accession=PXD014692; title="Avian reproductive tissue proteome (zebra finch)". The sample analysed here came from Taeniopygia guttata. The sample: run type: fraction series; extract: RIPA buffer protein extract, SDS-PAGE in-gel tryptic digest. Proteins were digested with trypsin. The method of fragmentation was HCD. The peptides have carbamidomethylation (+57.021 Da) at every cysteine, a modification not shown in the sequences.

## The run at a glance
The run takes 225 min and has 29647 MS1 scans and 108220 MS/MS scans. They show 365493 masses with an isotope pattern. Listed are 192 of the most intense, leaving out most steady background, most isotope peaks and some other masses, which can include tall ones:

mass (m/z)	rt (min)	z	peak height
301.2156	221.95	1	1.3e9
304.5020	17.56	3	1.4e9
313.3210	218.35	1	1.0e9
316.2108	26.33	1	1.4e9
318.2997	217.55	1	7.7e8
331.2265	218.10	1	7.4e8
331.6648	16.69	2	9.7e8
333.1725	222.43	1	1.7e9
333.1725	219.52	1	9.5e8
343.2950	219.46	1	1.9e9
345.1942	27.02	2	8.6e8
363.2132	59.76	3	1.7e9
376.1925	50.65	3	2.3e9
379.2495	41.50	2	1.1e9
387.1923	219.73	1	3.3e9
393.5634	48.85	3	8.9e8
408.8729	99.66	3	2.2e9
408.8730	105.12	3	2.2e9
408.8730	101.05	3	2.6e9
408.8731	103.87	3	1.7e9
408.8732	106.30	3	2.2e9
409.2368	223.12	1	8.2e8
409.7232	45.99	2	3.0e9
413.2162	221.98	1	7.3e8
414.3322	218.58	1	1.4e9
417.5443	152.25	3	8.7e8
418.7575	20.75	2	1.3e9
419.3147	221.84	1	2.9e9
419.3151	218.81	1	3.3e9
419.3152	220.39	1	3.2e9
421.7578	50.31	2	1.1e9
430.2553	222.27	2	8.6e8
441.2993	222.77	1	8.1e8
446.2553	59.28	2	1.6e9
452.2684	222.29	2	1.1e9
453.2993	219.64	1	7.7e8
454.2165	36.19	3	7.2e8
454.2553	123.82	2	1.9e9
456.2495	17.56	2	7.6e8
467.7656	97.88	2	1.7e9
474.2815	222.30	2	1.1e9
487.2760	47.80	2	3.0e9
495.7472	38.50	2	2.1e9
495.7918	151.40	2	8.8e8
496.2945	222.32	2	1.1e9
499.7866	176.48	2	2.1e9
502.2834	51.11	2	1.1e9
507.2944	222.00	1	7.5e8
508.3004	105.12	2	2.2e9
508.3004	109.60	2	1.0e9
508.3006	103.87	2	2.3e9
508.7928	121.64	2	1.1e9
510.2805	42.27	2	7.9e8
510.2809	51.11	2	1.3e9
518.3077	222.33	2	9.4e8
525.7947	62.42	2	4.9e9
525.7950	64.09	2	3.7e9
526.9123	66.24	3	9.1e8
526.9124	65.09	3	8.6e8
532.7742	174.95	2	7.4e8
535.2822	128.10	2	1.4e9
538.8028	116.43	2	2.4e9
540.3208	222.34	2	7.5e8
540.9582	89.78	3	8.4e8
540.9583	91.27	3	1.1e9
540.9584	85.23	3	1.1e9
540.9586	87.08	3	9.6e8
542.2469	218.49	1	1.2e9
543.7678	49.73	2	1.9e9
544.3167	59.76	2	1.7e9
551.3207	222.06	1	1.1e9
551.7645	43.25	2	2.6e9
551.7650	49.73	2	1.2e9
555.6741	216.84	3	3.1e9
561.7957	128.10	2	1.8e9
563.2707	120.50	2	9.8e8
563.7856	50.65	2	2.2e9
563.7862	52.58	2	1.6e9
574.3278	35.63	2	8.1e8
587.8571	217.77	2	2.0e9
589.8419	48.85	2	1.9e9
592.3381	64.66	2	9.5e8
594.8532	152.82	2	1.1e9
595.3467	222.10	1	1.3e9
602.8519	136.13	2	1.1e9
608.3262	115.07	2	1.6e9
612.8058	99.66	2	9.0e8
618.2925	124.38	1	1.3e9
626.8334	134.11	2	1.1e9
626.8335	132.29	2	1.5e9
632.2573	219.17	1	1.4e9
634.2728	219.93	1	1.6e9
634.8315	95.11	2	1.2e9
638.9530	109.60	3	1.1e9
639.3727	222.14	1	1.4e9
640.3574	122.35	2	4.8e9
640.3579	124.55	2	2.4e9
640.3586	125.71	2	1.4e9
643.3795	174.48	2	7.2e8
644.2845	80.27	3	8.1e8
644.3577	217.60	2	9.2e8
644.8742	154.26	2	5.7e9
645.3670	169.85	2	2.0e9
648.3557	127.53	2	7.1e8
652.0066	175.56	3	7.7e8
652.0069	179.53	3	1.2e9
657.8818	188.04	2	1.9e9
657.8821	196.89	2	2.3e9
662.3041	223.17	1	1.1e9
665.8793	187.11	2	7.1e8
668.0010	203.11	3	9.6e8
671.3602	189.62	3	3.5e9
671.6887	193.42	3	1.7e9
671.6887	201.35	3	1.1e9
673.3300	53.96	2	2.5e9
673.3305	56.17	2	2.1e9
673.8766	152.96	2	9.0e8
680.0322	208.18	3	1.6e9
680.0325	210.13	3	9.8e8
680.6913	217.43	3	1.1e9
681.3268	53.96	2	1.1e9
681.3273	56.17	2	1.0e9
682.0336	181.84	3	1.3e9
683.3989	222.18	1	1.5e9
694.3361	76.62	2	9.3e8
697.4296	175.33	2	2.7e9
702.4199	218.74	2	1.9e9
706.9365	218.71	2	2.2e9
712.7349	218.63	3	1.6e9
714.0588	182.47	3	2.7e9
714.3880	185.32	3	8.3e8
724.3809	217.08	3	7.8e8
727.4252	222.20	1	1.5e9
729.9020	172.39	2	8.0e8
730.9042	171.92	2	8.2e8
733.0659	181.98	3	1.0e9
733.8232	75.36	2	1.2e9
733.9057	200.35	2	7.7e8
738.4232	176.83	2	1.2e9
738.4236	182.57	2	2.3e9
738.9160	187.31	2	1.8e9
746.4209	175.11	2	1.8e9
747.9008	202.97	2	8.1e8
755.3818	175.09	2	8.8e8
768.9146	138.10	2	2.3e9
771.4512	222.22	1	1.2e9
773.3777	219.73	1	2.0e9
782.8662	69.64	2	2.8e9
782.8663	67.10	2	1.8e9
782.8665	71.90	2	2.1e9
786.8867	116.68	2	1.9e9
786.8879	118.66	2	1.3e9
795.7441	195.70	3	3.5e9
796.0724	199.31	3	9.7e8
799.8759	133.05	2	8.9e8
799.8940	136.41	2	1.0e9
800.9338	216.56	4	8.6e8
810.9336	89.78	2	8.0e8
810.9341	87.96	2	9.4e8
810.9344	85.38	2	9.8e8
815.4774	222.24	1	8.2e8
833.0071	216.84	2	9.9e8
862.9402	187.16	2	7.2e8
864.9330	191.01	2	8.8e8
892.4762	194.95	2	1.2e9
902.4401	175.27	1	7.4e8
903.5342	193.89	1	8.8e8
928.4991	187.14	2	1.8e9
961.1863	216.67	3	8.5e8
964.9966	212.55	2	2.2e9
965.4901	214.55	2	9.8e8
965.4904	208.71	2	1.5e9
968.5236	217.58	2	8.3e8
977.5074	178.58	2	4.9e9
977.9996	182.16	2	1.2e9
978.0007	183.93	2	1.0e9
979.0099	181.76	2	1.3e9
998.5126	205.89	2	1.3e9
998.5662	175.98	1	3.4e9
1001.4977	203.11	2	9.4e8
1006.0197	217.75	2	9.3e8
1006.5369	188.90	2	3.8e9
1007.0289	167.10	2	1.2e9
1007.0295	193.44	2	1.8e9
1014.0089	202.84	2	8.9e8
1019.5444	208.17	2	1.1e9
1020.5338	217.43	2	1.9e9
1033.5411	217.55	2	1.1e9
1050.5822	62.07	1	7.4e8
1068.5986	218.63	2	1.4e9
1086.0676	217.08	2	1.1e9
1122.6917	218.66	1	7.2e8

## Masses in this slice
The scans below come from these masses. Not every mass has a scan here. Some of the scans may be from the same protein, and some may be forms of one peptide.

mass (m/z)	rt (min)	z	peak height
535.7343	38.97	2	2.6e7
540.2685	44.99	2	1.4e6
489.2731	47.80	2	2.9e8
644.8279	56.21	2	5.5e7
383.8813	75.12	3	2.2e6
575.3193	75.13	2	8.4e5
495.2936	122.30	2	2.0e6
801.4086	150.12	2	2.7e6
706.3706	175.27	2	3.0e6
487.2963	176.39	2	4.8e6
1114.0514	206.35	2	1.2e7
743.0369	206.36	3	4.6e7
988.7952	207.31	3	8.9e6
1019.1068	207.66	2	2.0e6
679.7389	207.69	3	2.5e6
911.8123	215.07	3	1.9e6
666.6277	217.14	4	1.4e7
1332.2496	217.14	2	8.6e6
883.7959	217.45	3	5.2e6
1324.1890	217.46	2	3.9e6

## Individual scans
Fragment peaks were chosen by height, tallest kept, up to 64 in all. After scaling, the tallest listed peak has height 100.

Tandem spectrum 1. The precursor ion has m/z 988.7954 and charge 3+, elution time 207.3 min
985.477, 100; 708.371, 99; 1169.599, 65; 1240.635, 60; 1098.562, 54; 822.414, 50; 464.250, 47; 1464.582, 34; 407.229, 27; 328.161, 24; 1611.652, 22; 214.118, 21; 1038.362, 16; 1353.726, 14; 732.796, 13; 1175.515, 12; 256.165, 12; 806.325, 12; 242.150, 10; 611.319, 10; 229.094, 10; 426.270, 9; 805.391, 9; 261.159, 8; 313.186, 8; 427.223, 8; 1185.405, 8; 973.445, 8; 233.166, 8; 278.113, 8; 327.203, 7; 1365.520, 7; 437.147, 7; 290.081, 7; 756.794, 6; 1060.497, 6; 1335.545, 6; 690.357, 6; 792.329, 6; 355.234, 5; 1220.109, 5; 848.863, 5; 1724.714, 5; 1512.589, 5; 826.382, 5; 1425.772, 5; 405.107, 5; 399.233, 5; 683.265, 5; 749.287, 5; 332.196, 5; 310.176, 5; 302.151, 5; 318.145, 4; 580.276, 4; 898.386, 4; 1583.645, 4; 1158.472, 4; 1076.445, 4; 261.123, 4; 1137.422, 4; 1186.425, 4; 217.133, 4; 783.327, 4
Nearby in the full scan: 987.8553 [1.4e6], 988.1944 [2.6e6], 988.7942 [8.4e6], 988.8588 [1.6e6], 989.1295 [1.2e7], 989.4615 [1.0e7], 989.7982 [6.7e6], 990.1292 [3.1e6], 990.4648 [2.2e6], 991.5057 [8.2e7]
Interpretation: VNNVFDHFSDCEFLAALYNPFGPYK (99%)
Source protein: Tumor necrosis factor alpha-induced protein 8 (TNFAIP8, A0A674GIG0)
Peak identities: 214.118 is b2, 229.094 is int. NN, 233.166 is int. FL-CO, 256.165 is int. LAA, 261.123 is int. PY, 261.159 is int. FL, 278.113 is int. YN, 290.081 is int. CE, 302.151 is int. PFG, 310.176 is y2, 318.145 is int. GPY, 328.161 is b3, 332.196 is int. FLA, 405.107 is int. DCE, 407.229 is y3, 437.147 is int. CEF, 464.250 is y4, 611.319 is y5, 708.371 is y6, 732.796 is b12++, 805.391 is y7-NH3, 806.325 is b13++, 822.414 is y7, 826.382 is b7, 898.386 is b15++, 973.445 is b8, 985.477 is y8, 1098.562 is y9, 1169.599 is y10, 1175.515 is b10, 1240.635 is y11, 1335.545 is b11, 1353.726 is y12, 1464.582 is b12, 1611.652 is b13

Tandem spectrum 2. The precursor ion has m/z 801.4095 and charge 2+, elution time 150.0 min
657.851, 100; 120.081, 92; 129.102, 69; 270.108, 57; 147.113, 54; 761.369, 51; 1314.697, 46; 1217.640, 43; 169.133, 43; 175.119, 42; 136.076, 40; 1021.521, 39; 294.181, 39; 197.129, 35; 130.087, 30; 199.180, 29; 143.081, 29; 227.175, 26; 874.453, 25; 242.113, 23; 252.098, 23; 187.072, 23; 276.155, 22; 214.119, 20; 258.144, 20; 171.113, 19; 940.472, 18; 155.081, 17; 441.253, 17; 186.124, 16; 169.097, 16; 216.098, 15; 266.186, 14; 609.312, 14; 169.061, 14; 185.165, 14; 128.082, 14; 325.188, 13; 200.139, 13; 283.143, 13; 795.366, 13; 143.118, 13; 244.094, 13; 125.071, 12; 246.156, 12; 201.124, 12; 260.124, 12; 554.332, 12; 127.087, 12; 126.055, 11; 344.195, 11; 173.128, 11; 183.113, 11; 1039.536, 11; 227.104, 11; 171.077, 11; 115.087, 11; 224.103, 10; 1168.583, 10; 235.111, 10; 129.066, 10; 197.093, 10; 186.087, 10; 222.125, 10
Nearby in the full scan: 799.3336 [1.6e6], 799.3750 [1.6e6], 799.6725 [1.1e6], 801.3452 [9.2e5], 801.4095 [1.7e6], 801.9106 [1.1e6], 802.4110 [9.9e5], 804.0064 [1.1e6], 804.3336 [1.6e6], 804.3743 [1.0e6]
Interpretation: (ac)-GSTPPVFIGAEEVEK (99%)
Source protein: Ketimine reductase mu-crystallin (CRYM, A0A674GBK0)
Peak identities: 120.081 is imm. F, 129.066 is int. GA, 129.102 is y1-H2O, 130.087 is y1-NH3, 143.118 is int. IG-CO, 147.113 is y1, 169.061 is b2-H2O, 169.133 is int. PV-CO, 171.113 is int. IG, 187.072 is b2, 197.129 is int. PV, 258.144 is y2-H2O, 260.124 is a3, 270.108 is b3-H2O, 276.155 is y2, 294.181 is int. PPV, 344.195 is int. PVF, 441.253 is int. PPVF, 554.332 is int. PPVFI, 657.851 is y12++, 761.369 is y7, 874.453 is y8, 1021.521 is y9, 1217.640 is y11, 1314.697 is y12

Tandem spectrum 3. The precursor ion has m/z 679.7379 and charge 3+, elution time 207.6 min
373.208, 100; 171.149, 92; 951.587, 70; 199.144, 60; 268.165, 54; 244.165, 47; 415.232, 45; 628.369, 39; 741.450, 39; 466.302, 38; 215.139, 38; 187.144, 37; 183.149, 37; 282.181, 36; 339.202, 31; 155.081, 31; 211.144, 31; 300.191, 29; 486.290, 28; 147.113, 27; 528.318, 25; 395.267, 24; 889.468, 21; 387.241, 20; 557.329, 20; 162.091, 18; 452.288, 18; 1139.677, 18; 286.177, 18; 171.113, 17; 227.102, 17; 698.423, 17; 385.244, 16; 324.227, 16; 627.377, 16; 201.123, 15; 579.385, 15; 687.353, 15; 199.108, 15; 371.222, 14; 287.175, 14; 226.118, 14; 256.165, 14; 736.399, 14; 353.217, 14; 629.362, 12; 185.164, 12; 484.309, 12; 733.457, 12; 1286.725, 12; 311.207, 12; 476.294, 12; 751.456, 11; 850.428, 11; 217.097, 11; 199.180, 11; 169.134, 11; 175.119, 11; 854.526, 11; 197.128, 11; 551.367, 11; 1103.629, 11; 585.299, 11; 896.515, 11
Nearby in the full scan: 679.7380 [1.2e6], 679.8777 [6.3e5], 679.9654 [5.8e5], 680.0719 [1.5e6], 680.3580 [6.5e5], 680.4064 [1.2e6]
Interpretation: VVTIAPGLFSTPLLAALPEK (99%)
Source protein: 3-hydroxyacyl-CoA dehydrogenase type-2 (H0ZYU3)
Peak identities: 147.113 is y1, 155.081 is int. PG, 171.113 is int. GL, 171.149 is a2, 183.149 is int. PL-CO, 187.144 is int. TI-CO, 197.128 is int. TI-H2O, 199.108 is int. TP, 199.144 is b2, 201.123 is int. VT, 211.144 is int. PL, 215.139 is int. TI, 226.118 is int. APG, 227.102 is int. PE, 256.165 is int. LAA, 268.165 is int. PGL, 282.181 is b3-H2O, 286.177 is int. TIA, 300.191 is b3, 324.227 is int. PLL, 339.202 is int. IAPG, 353.217 is int. AALP, 371.222 is y7++, 373.208 is y3, 385.244 is int. VTIA, 395.267 is b4-H2O, 415.232 is int. PGLF, 466.302 is b5-H2O, 476.294 is y9++, 484.309 is b5, 486.290 is y4, 557.329 is y5, 579.385 is int. PLLAAL, 628.369 is y6, 733.457 is b8-H2O, 741.450 is y7, 854.526 is y8, 951.587 is y9, 1139.677 is y11, 1286.725 is y12

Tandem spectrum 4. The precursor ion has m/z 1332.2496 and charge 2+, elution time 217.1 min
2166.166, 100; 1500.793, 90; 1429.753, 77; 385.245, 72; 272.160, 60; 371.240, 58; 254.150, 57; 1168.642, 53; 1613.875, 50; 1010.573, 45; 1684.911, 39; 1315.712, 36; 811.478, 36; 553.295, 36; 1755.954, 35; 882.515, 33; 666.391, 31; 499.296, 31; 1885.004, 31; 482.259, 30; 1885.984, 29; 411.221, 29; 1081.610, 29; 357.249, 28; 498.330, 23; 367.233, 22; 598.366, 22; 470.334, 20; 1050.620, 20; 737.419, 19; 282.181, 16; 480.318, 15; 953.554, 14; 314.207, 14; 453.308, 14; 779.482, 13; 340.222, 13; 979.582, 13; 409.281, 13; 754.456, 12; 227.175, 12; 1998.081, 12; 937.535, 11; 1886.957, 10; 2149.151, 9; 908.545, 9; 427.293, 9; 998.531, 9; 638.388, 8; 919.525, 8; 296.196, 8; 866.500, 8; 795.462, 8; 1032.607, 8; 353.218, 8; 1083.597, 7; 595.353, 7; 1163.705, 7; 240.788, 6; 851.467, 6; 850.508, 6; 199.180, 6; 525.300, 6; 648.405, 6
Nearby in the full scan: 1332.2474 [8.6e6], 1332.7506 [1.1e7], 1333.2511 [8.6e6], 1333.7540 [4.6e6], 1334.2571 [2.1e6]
Interpretation: ASLLLPALEAALANFSAGAAGGVVQPVR (99%)
Source protein: Ketimine reductase mu-crystallin (CRYM, A0A674GBK0)
Peak identities: 199.180 is int. LL-CO, 227.175 is int. LL, 254.150 is b3-H2O, 272.160 is b3, 282.181 is int. LPA, 296.196 is int. SLL-H2O, 314.207 is int. SLL, 357.249 is a4, 367.233 is b4-H2O, 371.240 is y3, 385.245 is b4, 411.221 is int. PALE, 427.293 is int. SLLL, 470.334 is a5, 480.318 is b5-H2O, 482.259 is int. PALEA, 498.330 is b5, 499.296 is y4, 553.295 is int. PALEAA, 598.366 is y5, 648.405 is b7-H2O, 754.456 is y7, 811.478 is y8, 882.515 is y9, 908.545 is b9, 953.554 is y10, 979.582 is b10, 1010.573 is y11, 1032.607 is b11-H2O, 1050.620 is b11, 1081.610 is y12, 1163.705 is b12, 1168.642 is y13, 1315.712 is y14, 1429.753 is y15, 1500.793 is y16, 1613.875 is y17, 1684.911 is y18, 1755.954 is y19, 1885.004 is y20, 1998.081 is y21, 2149.151 is y23-NH3, 2166.166 is y23

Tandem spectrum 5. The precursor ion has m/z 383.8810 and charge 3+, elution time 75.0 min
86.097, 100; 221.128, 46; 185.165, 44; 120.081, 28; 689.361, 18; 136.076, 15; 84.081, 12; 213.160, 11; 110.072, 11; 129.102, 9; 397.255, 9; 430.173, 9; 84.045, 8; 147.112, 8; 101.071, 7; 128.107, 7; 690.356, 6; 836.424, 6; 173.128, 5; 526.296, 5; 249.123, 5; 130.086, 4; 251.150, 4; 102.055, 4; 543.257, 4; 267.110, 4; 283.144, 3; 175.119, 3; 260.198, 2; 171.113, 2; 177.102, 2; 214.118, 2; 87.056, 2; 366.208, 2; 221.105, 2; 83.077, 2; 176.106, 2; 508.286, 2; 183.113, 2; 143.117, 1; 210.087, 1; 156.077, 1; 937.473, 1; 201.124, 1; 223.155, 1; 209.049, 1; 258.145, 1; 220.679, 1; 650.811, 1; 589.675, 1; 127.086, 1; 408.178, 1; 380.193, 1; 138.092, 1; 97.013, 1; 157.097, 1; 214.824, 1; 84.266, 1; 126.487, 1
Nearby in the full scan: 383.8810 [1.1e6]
Interpretation: LVTFYEHLK (99%)
Source protein: Ketimine reductase mu-crystallin (CRYM, A0A674GBK0)
Peak identities: 84.045 is imm. E-H2O, 84.081 is imm. K-NH3, 86.097 is imm. L/I, 102.055 is imm. E, 110.072 is imm. H, 120.081 is imm. F, 129.102 is y1-H2O, 130.086 is y1-NH3, 136.076 is imm. Y, 147.112 is y1, 173.128 is int. VT-CO, 183.113 is int. VT-H2O, 185.165 is a2, 201.124 is int. VT, 213.160 is b2, 221.128 is int. TF-CO, 223.155 is int. HL-CO, 249.123 is int. TF, 251.150 is int. HL, 260.198 is y2, 267.110 is int. EH, 380.193 is int. EHL, 397.255 is y3, 430.173 is int. YEH, 508.286 is y4-H2O, 526.296 is y4, 543.257 is int. YEHL, 689.361 is y5, 836.424 is y6, 937.473 is y7

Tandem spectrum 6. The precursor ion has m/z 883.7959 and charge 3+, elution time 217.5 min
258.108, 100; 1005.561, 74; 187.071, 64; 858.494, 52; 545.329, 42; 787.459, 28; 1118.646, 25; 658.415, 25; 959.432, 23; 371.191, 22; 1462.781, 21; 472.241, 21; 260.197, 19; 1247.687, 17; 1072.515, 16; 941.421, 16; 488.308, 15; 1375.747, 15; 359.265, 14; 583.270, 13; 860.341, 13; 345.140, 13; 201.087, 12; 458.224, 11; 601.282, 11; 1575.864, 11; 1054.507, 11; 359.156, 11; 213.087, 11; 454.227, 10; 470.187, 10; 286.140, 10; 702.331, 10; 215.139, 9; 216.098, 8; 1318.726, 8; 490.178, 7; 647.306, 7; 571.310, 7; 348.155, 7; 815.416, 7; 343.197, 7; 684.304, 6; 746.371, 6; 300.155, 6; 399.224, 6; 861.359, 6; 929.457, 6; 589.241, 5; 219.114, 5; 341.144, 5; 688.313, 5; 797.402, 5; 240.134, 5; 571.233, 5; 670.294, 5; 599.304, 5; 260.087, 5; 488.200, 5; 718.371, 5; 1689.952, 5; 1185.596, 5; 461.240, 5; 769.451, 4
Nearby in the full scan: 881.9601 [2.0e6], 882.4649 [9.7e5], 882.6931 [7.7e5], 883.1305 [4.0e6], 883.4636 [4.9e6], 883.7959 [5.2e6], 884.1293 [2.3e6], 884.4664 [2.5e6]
Interpretation: DAALTESGDVILSGAEIFAELGEVLK as its M+2 isotope (99%)
Source protein: Ketimine reductase mu-crystallin (CRYM, A0A674GBK0)
Peak identities: 187.071 is b2, 201.087 is int. AE, 215.139 is int. LT, 216.098 is int. SGA, 219.114 is int. FA, 258.108 is b3, 260.087 is int. SGD, 260.197 is y2, 286.140 is int. GEV, 300.155 is int. ELG, 343.197 is a4, 345.140 is int. SGAE, 348.155 is int. FAE, 359.156 is int. SGDV, 359.265 is y3, 371.191 is b4, 399.224 is int. LGEV, 454.227 is b5-H2O, 461.240 is int. AEIF, 472.241 is b5, 488.308 is y4, 545.329 is y5, 583.270 is b6-H2O, 601.282 is b6, 658.415 is y6, 688.313 is b7, 769.451 is y7-H2O, 787.459 is y7, 858.494 is y8, 941.421 is b10-H2O, 959.432 is b10, 1005.561 is y9, 1054.507 is b11-H2O, 1072.515 is b11, 1118.646 is y10, 1185.596 is b12, 1247.687 is y11, 1318.726 is y12, 1375.747 is y13, 1462.781 is y14, 1575.864 is y15

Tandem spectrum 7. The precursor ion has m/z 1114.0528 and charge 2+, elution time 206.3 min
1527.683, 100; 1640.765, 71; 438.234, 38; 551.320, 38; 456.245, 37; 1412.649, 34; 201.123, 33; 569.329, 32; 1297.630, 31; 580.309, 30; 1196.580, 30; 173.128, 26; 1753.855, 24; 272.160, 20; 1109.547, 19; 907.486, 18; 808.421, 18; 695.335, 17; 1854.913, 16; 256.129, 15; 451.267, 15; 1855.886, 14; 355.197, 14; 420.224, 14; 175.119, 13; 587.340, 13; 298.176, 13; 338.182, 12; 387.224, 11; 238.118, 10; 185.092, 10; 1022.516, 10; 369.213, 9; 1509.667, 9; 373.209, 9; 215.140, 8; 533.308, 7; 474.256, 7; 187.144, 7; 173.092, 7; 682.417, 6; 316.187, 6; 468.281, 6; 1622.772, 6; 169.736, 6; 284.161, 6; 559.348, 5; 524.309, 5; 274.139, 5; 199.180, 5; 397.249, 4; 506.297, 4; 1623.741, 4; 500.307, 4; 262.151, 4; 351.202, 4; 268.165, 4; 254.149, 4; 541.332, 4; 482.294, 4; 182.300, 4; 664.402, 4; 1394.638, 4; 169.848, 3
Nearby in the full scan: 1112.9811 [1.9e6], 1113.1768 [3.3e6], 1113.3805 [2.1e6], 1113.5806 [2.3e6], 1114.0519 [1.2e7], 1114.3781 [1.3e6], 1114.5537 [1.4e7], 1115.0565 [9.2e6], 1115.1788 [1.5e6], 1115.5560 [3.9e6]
Interpretation: SIATTLIDDTSSDVLDELYR (99%)
Source protein: Tumor necrosis factor alpha-induced protein 8 (TNFAIP8, A0A674GIG0)
Peak identities: 173.092 is int. AT, 173.128 is a2, 175.119 is y1, 187.144 is int. TL-CO, 201.123 is b2, 215.140 is int. TL, 254.149 is b3-H2O, 256.129 is int. ATT-H2O, 272.160 is b3, 274.139 is int. ATT, 298.176 is int. TTL-H2O, 316.187 is int. TTL, 338.182 is y2, 355.197 is b4-H2O, 373.209 is b4, 387.224 is int. IATT, 451.267 is y3, 456.245 is b5-H2O, 474.256 is b5, 559.348 is a6, 569.329 is b6-H2O, 580.309 is y4, 587.340 is b6, 682.417 is b7-H2O, 695.335 is y5, 808.421 is y6, 907.486 is y7, 1022.516 is y8, 1109.547 is y9, 1196.580 is y10, 1297.630 is y11, 1394.638 is y12-H2O, 1412.649 is y12, 1509.667 is y13-H2O, 1527.683 is y13, 1623.741 is y14-NH3, 1640.765 is y14, 1753.855 is y15, 1854.913 is y16

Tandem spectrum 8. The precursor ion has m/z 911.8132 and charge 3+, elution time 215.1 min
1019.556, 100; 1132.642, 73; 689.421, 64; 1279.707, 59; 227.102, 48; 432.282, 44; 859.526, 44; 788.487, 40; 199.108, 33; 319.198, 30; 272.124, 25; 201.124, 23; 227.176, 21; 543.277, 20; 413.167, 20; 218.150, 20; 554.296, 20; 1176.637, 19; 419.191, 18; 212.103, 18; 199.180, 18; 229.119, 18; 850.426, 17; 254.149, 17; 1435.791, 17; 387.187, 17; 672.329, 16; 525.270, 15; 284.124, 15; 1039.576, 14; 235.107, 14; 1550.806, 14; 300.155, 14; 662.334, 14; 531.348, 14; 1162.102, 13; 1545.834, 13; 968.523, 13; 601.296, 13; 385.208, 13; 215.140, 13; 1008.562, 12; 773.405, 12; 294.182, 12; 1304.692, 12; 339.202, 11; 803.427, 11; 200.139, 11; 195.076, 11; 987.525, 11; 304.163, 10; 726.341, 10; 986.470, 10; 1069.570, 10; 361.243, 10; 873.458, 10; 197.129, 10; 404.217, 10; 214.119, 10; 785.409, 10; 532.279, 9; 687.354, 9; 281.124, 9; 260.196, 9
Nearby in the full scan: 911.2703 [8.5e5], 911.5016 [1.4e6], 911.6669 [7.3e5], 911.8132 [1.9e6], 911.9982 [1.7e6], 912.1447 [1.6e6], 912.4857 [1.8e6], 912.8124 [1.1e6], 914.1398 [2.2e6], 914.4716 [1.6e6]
Interpretation: ALPEGEYLDTVIQQHAEFIFATIK (90%)
Source protein: Isoleucine--tRNA ligase, cytoplasmic (IARS1, A0A674HNS6)
Peak identities: 260.196 is y2, 361.243 is y3, 432.282 is y4, 987.525 is y17++, 1039.576 is y9, 1162.102 is y20++, 1176.637 is y10, 1304.692 is y11, 1545.834 is y13

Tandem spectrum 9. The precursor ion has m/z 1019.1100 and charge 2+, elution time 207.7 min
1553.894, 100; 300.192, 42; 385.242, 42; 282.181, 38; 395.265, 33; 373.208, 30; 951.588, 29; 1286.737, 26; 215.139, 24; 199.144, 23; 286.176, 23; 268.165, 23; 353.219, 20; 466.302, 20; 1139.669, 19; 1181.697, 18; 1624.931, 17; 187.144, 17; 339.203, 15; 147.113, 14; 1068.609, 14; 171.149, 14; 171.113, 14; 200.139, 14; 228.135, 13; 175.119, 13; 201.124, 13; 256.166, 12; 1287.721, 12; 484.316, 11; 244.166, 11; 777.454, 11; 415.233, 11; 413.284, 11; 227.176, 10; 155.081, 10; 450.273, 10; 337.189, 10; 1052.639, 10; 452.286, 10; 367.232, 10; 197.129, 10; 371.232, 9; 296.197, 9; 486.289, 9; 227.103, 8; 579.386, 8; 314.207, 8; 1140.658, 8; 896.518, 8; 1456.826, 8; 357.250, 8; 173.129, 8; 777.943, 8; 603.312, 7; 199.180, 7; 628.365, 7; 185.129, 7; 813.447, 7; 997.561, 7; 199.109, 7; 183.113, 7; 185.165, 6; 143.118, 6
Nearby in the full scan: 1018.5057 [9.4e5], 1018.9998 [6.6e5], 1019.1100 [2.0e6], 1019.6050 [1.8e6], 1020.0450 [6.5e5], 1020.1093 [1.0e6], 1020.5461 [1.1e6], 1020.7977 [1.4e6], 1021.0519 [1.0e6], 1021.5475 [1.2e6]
The same neutral mass as scan 3, at another charge and at about the same time. Recurring here: that scan's b5, y1, y3, y4, y6, y9, y11 and y12.
Interpretation: VVTIAPGLFSTPLLAALPEK (90%)
Source protein: 3-hydroxyacyl-CoA dehydrogenase type-2 (H0ZYU3)
Peak identities: 143.118 is int. GL-CO, 147.113 is y1, 155.081 is int. PG, 171.113 is int. GL, 171.149 is a2, 173.129 is int. VT-CO, 183.113 is int. VT-H2O, 185.129 is int. IA, 187.144 is int. TI-CO, 197.129 is int. TI-H2O, 199.109 is int. TP, 199.144 is b2, 199.180 is int. LL-CO, 201.124 is int. VT, 215.139 is int. TI, 227.103 is int. PE, 227.176 is int. LL, 256.166 is int. LAA, 268.165 is int. PGL, 282.181 is b3-H2O, 286.176 is int. TIA, 296.197 is int. VTI-H2O, 300.192 is b3, 314.207 is int. VTI, 339.203 is int. IAPG, 353.219 is int. AALP, 373.208 is y3, 385.242 is int. VTIA, 395.265 is b4-H2O, 415.233 is int. PGLF, 466.302 is b5-H2O, 484.316 is b5, 486.289 is y4, 579.386 is int. PLLAAL, 603.312 is int. PGLFST, 628.365 is y6, 777.454 is y15++, 951.588 is y9, 1052.639 is y10, 1068.609 is b11-H2O, 1139.669 is y11, 1286.737 is y12, 1456.826 is y14, 1553.894 is y15, 1624.931 is y16

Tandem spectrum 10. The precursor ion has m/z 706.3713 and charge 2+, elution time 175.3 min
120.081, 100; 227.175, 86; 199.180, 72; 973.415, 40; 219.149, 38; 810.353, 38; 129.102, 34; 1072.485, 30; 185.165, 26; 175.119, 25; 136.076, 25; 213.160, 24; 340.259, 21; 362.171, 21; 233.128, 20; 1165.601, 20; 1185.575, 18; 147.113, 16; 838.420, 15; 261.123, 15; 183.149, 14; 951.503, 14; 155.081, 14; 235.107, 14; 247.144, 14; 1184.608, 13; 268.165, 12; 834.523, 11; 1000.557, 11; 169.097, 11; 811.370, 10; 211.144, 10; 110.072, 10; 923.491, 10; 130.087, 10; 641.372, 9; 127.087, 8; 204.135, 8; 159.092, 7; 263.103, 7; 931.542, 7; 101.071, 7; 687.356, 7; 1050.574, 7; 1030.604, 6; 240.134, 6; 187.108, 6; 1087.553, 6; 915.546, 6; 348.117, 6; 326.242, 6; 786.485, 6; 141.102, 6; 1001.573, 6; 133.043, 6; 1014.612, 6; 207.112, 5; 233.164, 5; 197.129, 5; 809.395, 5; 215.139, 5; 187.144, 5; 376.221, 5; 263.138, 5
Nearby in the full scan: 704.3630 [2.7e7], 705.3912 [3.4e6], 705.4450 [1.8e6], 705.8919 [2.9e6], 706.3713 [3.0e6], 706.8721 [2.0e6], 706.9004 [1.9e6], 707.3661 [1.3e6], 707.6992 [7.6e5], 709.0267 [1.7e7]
Interpretation: FVDVLTNWYVR (80%)
Source protein: Isoleucine--tRNA ligase, cytoplasmic (IARS1, A0A674HNS6), if the peptide is right
Peak identities: 120.081 is imm. F, 136.076 is imm. Y, 159.092 is imm. W, 175.119 is y1, 219.149 is a2, 247.144 is b2, 362.171 is b3, 838.420 is y6, 951.503 is y7, 1050.574 is y8, 1165.601 is y9

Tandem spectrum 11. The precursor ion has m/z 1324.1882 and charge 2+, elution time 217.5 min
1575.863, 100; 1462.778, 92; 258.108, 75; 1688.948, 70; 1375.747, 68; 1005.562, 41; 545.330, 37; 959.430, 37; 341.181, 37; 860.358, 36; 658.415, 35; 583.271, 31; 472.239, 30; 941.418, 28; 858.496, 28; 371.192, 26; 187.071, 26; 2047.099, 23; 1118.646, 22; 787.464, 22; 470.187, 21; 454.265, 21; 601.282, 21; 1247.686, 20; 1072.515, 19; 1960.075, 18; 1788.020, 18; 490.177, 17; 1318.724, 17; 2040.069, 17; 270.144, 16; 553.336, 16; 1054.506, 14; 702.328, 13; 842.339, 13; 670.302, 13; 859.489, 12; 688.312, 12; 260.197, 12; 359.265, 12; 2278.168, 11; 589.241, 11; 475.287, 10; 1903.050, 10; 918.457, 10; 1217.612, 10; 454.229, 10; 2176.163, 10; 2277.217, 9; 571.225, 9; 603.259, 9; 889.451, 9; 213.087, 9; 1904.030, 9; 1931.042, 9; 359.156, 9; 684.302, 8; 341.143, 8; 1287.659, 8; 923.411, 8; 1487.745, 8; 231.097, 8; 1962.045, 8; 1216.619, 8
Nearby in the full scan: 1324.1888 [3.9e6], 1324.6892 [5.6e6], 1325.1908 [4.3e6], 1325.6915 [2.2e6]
Interpretation: DAALTESGDVILSGAEIFAELGEVLK (99%)
Source protein: Ketimine reductase mu-crystallin (CRYM, A0A674GBK0)
Peak identities: 187.071 is b2, 213.087 is int. TE-H2O, 231.097 is int. TE, 258.108 is b3, 260.197 is y2, 359.156 is int. SGDV, 359.265 is y3, 371.192 is b4, 454.229 is b5-H2O, 472.239 is b5, 545.330 is y5, 583.271 is b6-H2O, 601.282 is b6, 658.415 is y6, 670.302 is b7-H2O, 688.312 is b7, 787.464 is y7, 858.496 is y8, 860.358 is b9, 941.418 is b10-H2O, 959.430 is b10, 1005.562 is y9, 1054.506 is b11-H2O, 1072.515 is b11, 1118.646 is y10, 1247.686 is y11, 1318.724 is y12, 1375.747 is y13, 1462.778 is y14, 1575.863 is y15, 1688.948 is y16, 1788.020 is y17, 1903.050 is y18, 1960.075 is y19, 2047.099 is y20

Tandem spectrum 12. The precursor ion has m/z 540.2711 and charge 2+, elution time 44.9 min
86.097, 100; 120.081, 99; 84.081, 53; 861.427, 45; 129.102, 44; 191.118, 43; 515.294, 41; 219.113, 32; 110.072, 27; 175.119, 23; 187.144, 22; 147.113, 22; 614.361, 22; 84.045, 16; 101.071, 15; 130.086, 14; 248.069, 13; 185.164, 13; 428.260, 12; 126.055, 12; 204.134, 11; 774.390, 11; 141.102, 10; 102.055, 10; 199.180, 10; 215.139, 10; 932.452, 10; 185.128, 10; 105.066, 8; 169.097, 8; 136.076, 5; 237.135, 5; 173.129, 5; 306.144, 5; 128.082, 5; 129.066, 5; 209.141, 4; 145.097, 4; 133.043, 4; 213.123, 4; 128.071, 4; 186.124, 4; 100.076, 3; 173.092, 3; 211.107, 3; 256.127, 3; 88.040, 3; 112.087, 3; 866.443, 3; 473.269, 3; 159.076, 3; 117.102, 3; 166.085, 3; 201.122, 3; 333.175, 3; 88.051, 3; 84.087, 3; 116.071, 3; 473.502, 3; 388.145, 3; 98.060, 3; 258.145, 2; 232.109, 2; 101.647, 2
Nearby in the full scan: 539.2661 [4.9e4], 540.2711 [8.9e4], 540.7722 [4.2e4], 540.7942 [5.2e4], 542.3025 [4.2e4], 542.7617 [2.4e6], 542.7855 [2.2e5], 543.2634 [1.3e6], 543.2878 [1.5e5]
Interpretation: FASCVSGPVR (99%)
Source protein: Ketimine reductase mu-crystallin (CRYM, A0A674GBK0)
Peak identities: 112.087 is imm. R-NH3, 120.081 is imm. F, 133.043 is imm. C(cam), 175.119 is y1, 191.118 is a2, 219.113 is b2, 306.144 is b3, 428.260 is y4, 515.294 is y5, 614.361 is y6, 774.390 is y7, 861.427 is y8, 932.452 is y9

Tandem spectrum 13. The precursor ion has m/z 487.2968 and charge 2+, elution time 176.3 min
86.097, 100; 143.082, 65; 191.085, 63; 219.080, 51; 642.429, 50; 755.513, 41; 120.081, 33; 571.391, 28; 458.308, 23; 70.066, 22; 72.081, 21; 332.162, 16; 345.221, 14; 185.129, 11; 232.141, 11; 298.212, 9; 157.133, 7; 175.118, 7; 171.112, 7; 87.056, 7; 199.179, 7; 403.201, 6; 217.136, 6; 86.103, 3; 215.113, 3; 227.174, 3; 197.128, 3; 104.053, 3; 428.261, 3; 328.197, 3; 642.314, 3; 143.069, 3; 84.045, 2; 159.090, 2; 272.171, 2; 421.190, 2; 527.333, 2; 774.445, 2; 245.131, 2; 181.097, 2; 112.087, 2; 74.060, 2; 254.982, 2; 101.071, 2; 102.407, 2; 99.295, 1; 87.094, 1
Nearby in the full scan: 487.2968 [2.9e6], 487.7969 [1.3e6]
Interpretation: SMLALLLGR (99%)
Source protein: DCN1-like protein (DCUN1D5, B5FXJ3)
Peak identities: 86.097 is imm. L/I, 104.053 is imm. M, 112.087 is imm. R-NH3, 157.133 is int. LA-CO, 171.112 is int. LG, 175.118 is y1, 185.129 is int. LA, 191.085 is a2, 199.179 is int. LL-CO, 215.113 is y2-NH3, 217.136 is int. ML-CO, 219.080 is b2, 227.174 is int. LL, 232.141 is y2, 245.131 is int. ML, 298.212 is int. LAL, 328.197 is y3-NH3, 332.162 is b3, 345.221 is y3, 403.201 is b4, 458.308 is y4, 571.391 is y5, 642.429 is y6, 755.513 is y7

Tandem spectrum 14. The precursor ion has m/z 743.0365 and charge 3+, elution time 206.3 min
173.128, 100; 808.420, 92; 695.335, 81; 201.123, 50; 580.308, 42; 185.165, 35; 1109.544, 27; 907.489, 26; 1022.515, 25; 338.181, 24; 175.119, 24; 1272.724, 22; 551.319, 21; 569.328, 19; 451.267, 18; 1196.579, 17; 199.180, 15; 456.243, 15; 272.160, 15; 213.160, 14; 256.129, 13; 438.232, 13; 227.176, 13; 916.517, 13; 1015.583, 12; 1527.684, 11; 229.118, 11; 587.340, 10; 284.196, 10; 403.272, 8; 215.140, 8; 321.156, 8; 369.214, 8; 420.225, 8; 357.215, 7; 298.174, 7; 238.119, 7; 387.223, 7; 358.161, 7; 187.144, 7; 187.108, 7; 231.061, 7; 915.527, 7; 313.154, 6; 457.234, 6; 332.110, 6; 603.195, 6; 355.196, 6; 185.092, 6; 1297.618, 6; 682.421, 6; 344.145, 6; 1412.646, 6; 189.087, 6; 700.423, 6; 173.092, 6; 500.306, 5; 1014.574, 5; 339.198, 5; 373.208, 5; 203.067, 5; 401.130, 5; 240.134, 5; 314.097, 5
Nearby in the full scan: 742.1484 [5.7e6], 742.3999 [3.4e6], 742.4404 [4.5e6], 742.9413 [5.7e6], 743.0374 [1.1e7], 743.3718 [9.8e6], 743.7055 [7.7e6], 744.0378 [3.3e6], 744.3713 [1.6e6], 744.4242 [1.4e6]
Same neutral mass as scan 7, in a different charge state and at about the same time. The peaks in common include scan 7's y6, y7, y8, y9, y10, y11, y12 and y13.
Interpretation: SIATTLIDDTSSDVLDELYR (99%)
Source protein: Tumor necrosis factor alpha-induced protein 8 (TNFAIP8, A0A674GIG0)
Peak identities: 173.092 is int. AT, 173.128 is a2, 175.119 is y1, 185.165 is int. VL-CO, 187.144 is int. TL-CO, 189.087 is int. TS, 199.180 is int. LI-CO, 201.123 is b2, 203.067 is int. SD, 213.160 is int. VL, 215.140 is int. TL, 227.176 is int. LI, 229.118 is int. ID, 231.061 is int. DD, 272.160 is b3, 314.097 is int. DDT-H2O, 321.156 is y2-NH3, 332.110 is int. DDT, 338.181 is y2, 344.145 is int. IDD, 355.196 is b4-H2O, 358.161 is int. LDE, 373.208 is b4, 387.223 is int. IATT, 451.267 is y3, 456.243 is b5-H2O, 569.328 is b6-H2O, 580.308 is y4, 587.340 is b6, 695.335 is y5, 700.423 is b7, 808.420 is y6, 907.489 is y7, 1022.515 is y8, 1109.544 is y9, 1196.579 is y10, 1297.618 is y11, 1412.646 is y12, 1527.684 is y13

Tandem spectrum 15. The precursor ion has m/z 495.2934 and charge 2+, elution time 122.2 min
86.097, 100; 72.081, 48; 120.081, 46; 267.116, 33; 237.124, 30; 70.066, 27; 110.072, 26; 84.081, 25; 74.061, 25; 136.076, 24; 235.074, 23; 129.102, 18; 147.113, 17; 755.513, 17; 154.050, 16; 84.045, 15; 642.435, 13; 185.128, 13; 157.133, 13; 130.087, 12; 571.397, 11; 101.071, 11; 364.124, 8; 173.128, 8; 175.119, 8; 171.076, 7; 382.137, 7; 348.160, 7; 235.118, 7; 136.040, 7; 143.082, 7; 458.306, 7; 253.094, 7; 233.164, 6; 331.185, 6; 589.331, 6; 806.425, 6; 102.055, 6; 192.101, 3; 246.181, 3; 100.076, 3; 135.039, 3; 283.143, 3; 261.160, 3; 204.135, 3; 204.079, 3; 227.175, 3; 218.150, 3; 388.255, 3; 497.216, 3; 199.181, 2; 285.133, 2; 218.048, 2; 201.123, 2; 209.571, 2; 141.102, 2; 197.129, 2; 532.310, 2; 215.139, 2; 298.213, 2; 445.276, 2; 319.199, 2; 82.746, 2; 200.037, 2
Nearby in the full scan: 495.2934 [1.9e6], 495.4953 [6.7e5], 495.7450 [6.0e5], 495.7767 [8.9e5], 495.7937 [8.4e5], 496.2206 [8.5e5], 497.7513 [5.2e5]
Against scan 13, the neutral mass is about 15.99 Da heavier. Shared peaks include that scan's y1, y4, y5, y6 and y7. Moved by the same mass: scan 13's b2 to 235.074, b3 to 348.160.
Interpretation: SM(ox)LALLLGR (99%)
Source protein: DCN1-like protein (DCUN1D5, B5FXJ3)
Peak identities: 86.097 is imm. L/I, 171.076 is b2-CH4SO, 175.119 is y1, 235.074 is b2, 298.213 is int. LAL, 348.160 is b3, 458.306 is y4, 571.397 is y5, 642.435 is y6, 755.513 is y7

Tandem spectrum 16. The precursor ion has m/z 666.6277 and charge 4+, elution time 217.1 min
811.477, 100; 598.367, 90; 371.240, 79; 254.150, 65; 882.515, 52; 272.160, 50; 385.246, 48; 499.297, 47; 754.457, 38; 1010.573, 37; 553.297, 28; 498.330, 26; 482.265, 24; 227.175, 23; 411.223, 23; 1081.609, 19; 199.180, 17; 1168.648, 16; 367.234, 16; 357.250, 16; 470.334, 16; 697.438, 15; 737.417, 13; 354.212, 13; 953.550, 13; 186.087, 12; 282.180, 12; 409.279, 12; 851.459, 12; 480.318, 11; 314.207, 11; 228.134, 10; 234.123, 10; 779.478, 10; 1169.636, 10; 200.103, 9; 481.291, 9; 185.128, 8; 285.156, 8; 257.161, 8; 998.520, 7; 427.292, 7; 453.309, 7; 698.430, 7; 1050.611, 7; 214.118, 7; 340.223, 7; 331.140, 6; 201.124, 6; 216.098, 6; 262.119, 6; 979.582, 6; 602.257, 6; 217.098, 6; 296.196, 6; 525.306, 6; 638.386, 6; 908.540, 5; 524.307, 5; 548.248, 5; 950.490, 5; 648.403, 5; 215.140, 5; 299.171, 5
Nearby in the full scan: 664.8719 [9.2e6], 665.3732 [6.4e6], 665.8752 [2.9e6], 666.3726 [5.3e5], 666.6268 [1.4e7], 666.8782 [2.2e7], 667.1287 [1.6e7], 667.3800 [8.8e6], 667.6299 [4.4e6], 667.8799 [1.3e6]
The same neutral mass as scan 4, at another charge and at about the same time. Recurring here: scan 4's y5, y7, y8, y9, y10, y11, y12 and y13.
Interpretation: ASLLLPALEAALANFSAGAAGGVVQPVR (99%)
Source protein: Ketimine reductase mu-crystallin (CRYM, A0A674GBK0)
Peak identities: 185.128 is int. AL, 186.087 is int. AN, 199.180 is int. LL-CO, 200.103 is int. AGA, 201.124 is int. SL, 214.118 is int. GGV, 216.098 is int. SAG, 227.175 is int. LL, 228.134 is int. VQ, 234.123 is int. NF-CO, 254.150 is b3-H2O, 257.161 is y2-NH3, 262.119 is int. NF, 272.160 is b3, 282.180 is int. LPA, 285.156 is int. AGGV, 296.196 is int. SLL-H2O, 299.171 is int. LAN, 314.207 is int. SLL, 354.212 is y3-NH3, 357.250 is a4, 367.234 is b4-H2O, 371.240 is y3, 385.246 is b4, 411.223 is int. PALE, 427.292 is int. SLLL, 470.334 is a5, 480.318 is b5-H2O, 481.291 is y4-H2O, 498.330 is b5, 499.297 is y4, 553.297 is int. PALEAA, 598.367 is y5, 648.403 is b7-H2O, 697.438 is y6, 754.457 is y7, 811.477 is y8, 882.515 is y9, 908.540 is b9, 953.550 is y10, 979.582 is b10, 1010.573 is y11, 1050.611 is b11, 1081.609 is y12, 1168.648 is y13

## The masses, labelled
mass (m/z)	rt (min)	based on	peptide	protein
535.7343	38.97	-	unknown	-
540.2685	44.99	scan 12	FASCVSGPVR	CRYM
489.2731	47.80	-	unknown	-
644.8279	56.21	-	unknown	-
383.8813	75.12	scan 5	LVTFYEHLK	CRYM
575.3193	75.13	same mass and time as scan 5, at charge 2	LVTFYEHLK	CRYM
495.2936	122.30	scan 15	SM(ox)LALLLGR	DCUN1D5
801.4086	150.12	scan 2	(ac)-GSTPPVFIGAEEVEK	CRYM
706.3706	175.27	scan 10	FVDVLTNWYVR (uncertain)	IARS1, if the peptide is right
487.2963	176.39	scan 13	SMLALLLGR	DCUN1D5
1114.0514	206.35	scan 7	SIATTLIDDTSSDVLDELYR	TNFAIP8
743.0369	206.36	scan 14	SIATTLIDDTSSDVLDELYR	TNFAIP8
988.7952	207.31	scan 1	VNNVFDHFSDCEFLAALYNPFGPYK	TNFAIP8
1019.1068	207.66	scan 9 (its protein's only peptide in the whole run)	VVTIAPGLFSTPLLAALPEK	3-hydroxyacyl-CoA dehydrogenase type-2 (H0ZYU3) (rests on one peptide)
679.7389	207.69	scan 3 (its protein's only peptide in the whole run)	VVTIAPGLFSTPLLAALPEK	3-hydroxyacyl-CoA dehydrogenase type-2 (H0ZYU3) (rests on one peptide)
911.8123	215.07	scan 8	ALPEGEYLDTVIQQHAEFIFATIK	IARS1
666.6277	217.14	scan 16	ASLLLPALEAALANFSAGAAGGVVQPVR	CRYM
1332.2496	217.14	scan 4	ASLLLPALEAALANFSAGAAGGVVQPVR	CRYM
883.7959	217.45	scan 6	DAALTESGDVILSGAEIFAELGEVLK as its M+2 isotope	CRYM
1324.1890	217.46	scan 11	DAALTESGDVILSGAEIFAELGEVLK	CRYM

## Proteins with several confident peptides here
- Scans 1, 7 and 14: 2 peptides of Tumor necrosis factor alpha-induced protein 8 (TNFAIP8, A0A674GIG0). These scans cover residues 37-56 and 155-179 of its 198 residues.
- Scans 2, 4, 5, 6, 11, 12 and 16: 5 peptides of Ketimine reductase mu-crystallin (CRYM, A0A674GBK0). These scans cover residues 2-16, 21-48, 80-88, 180-189 and 255-280 of its 317 residues.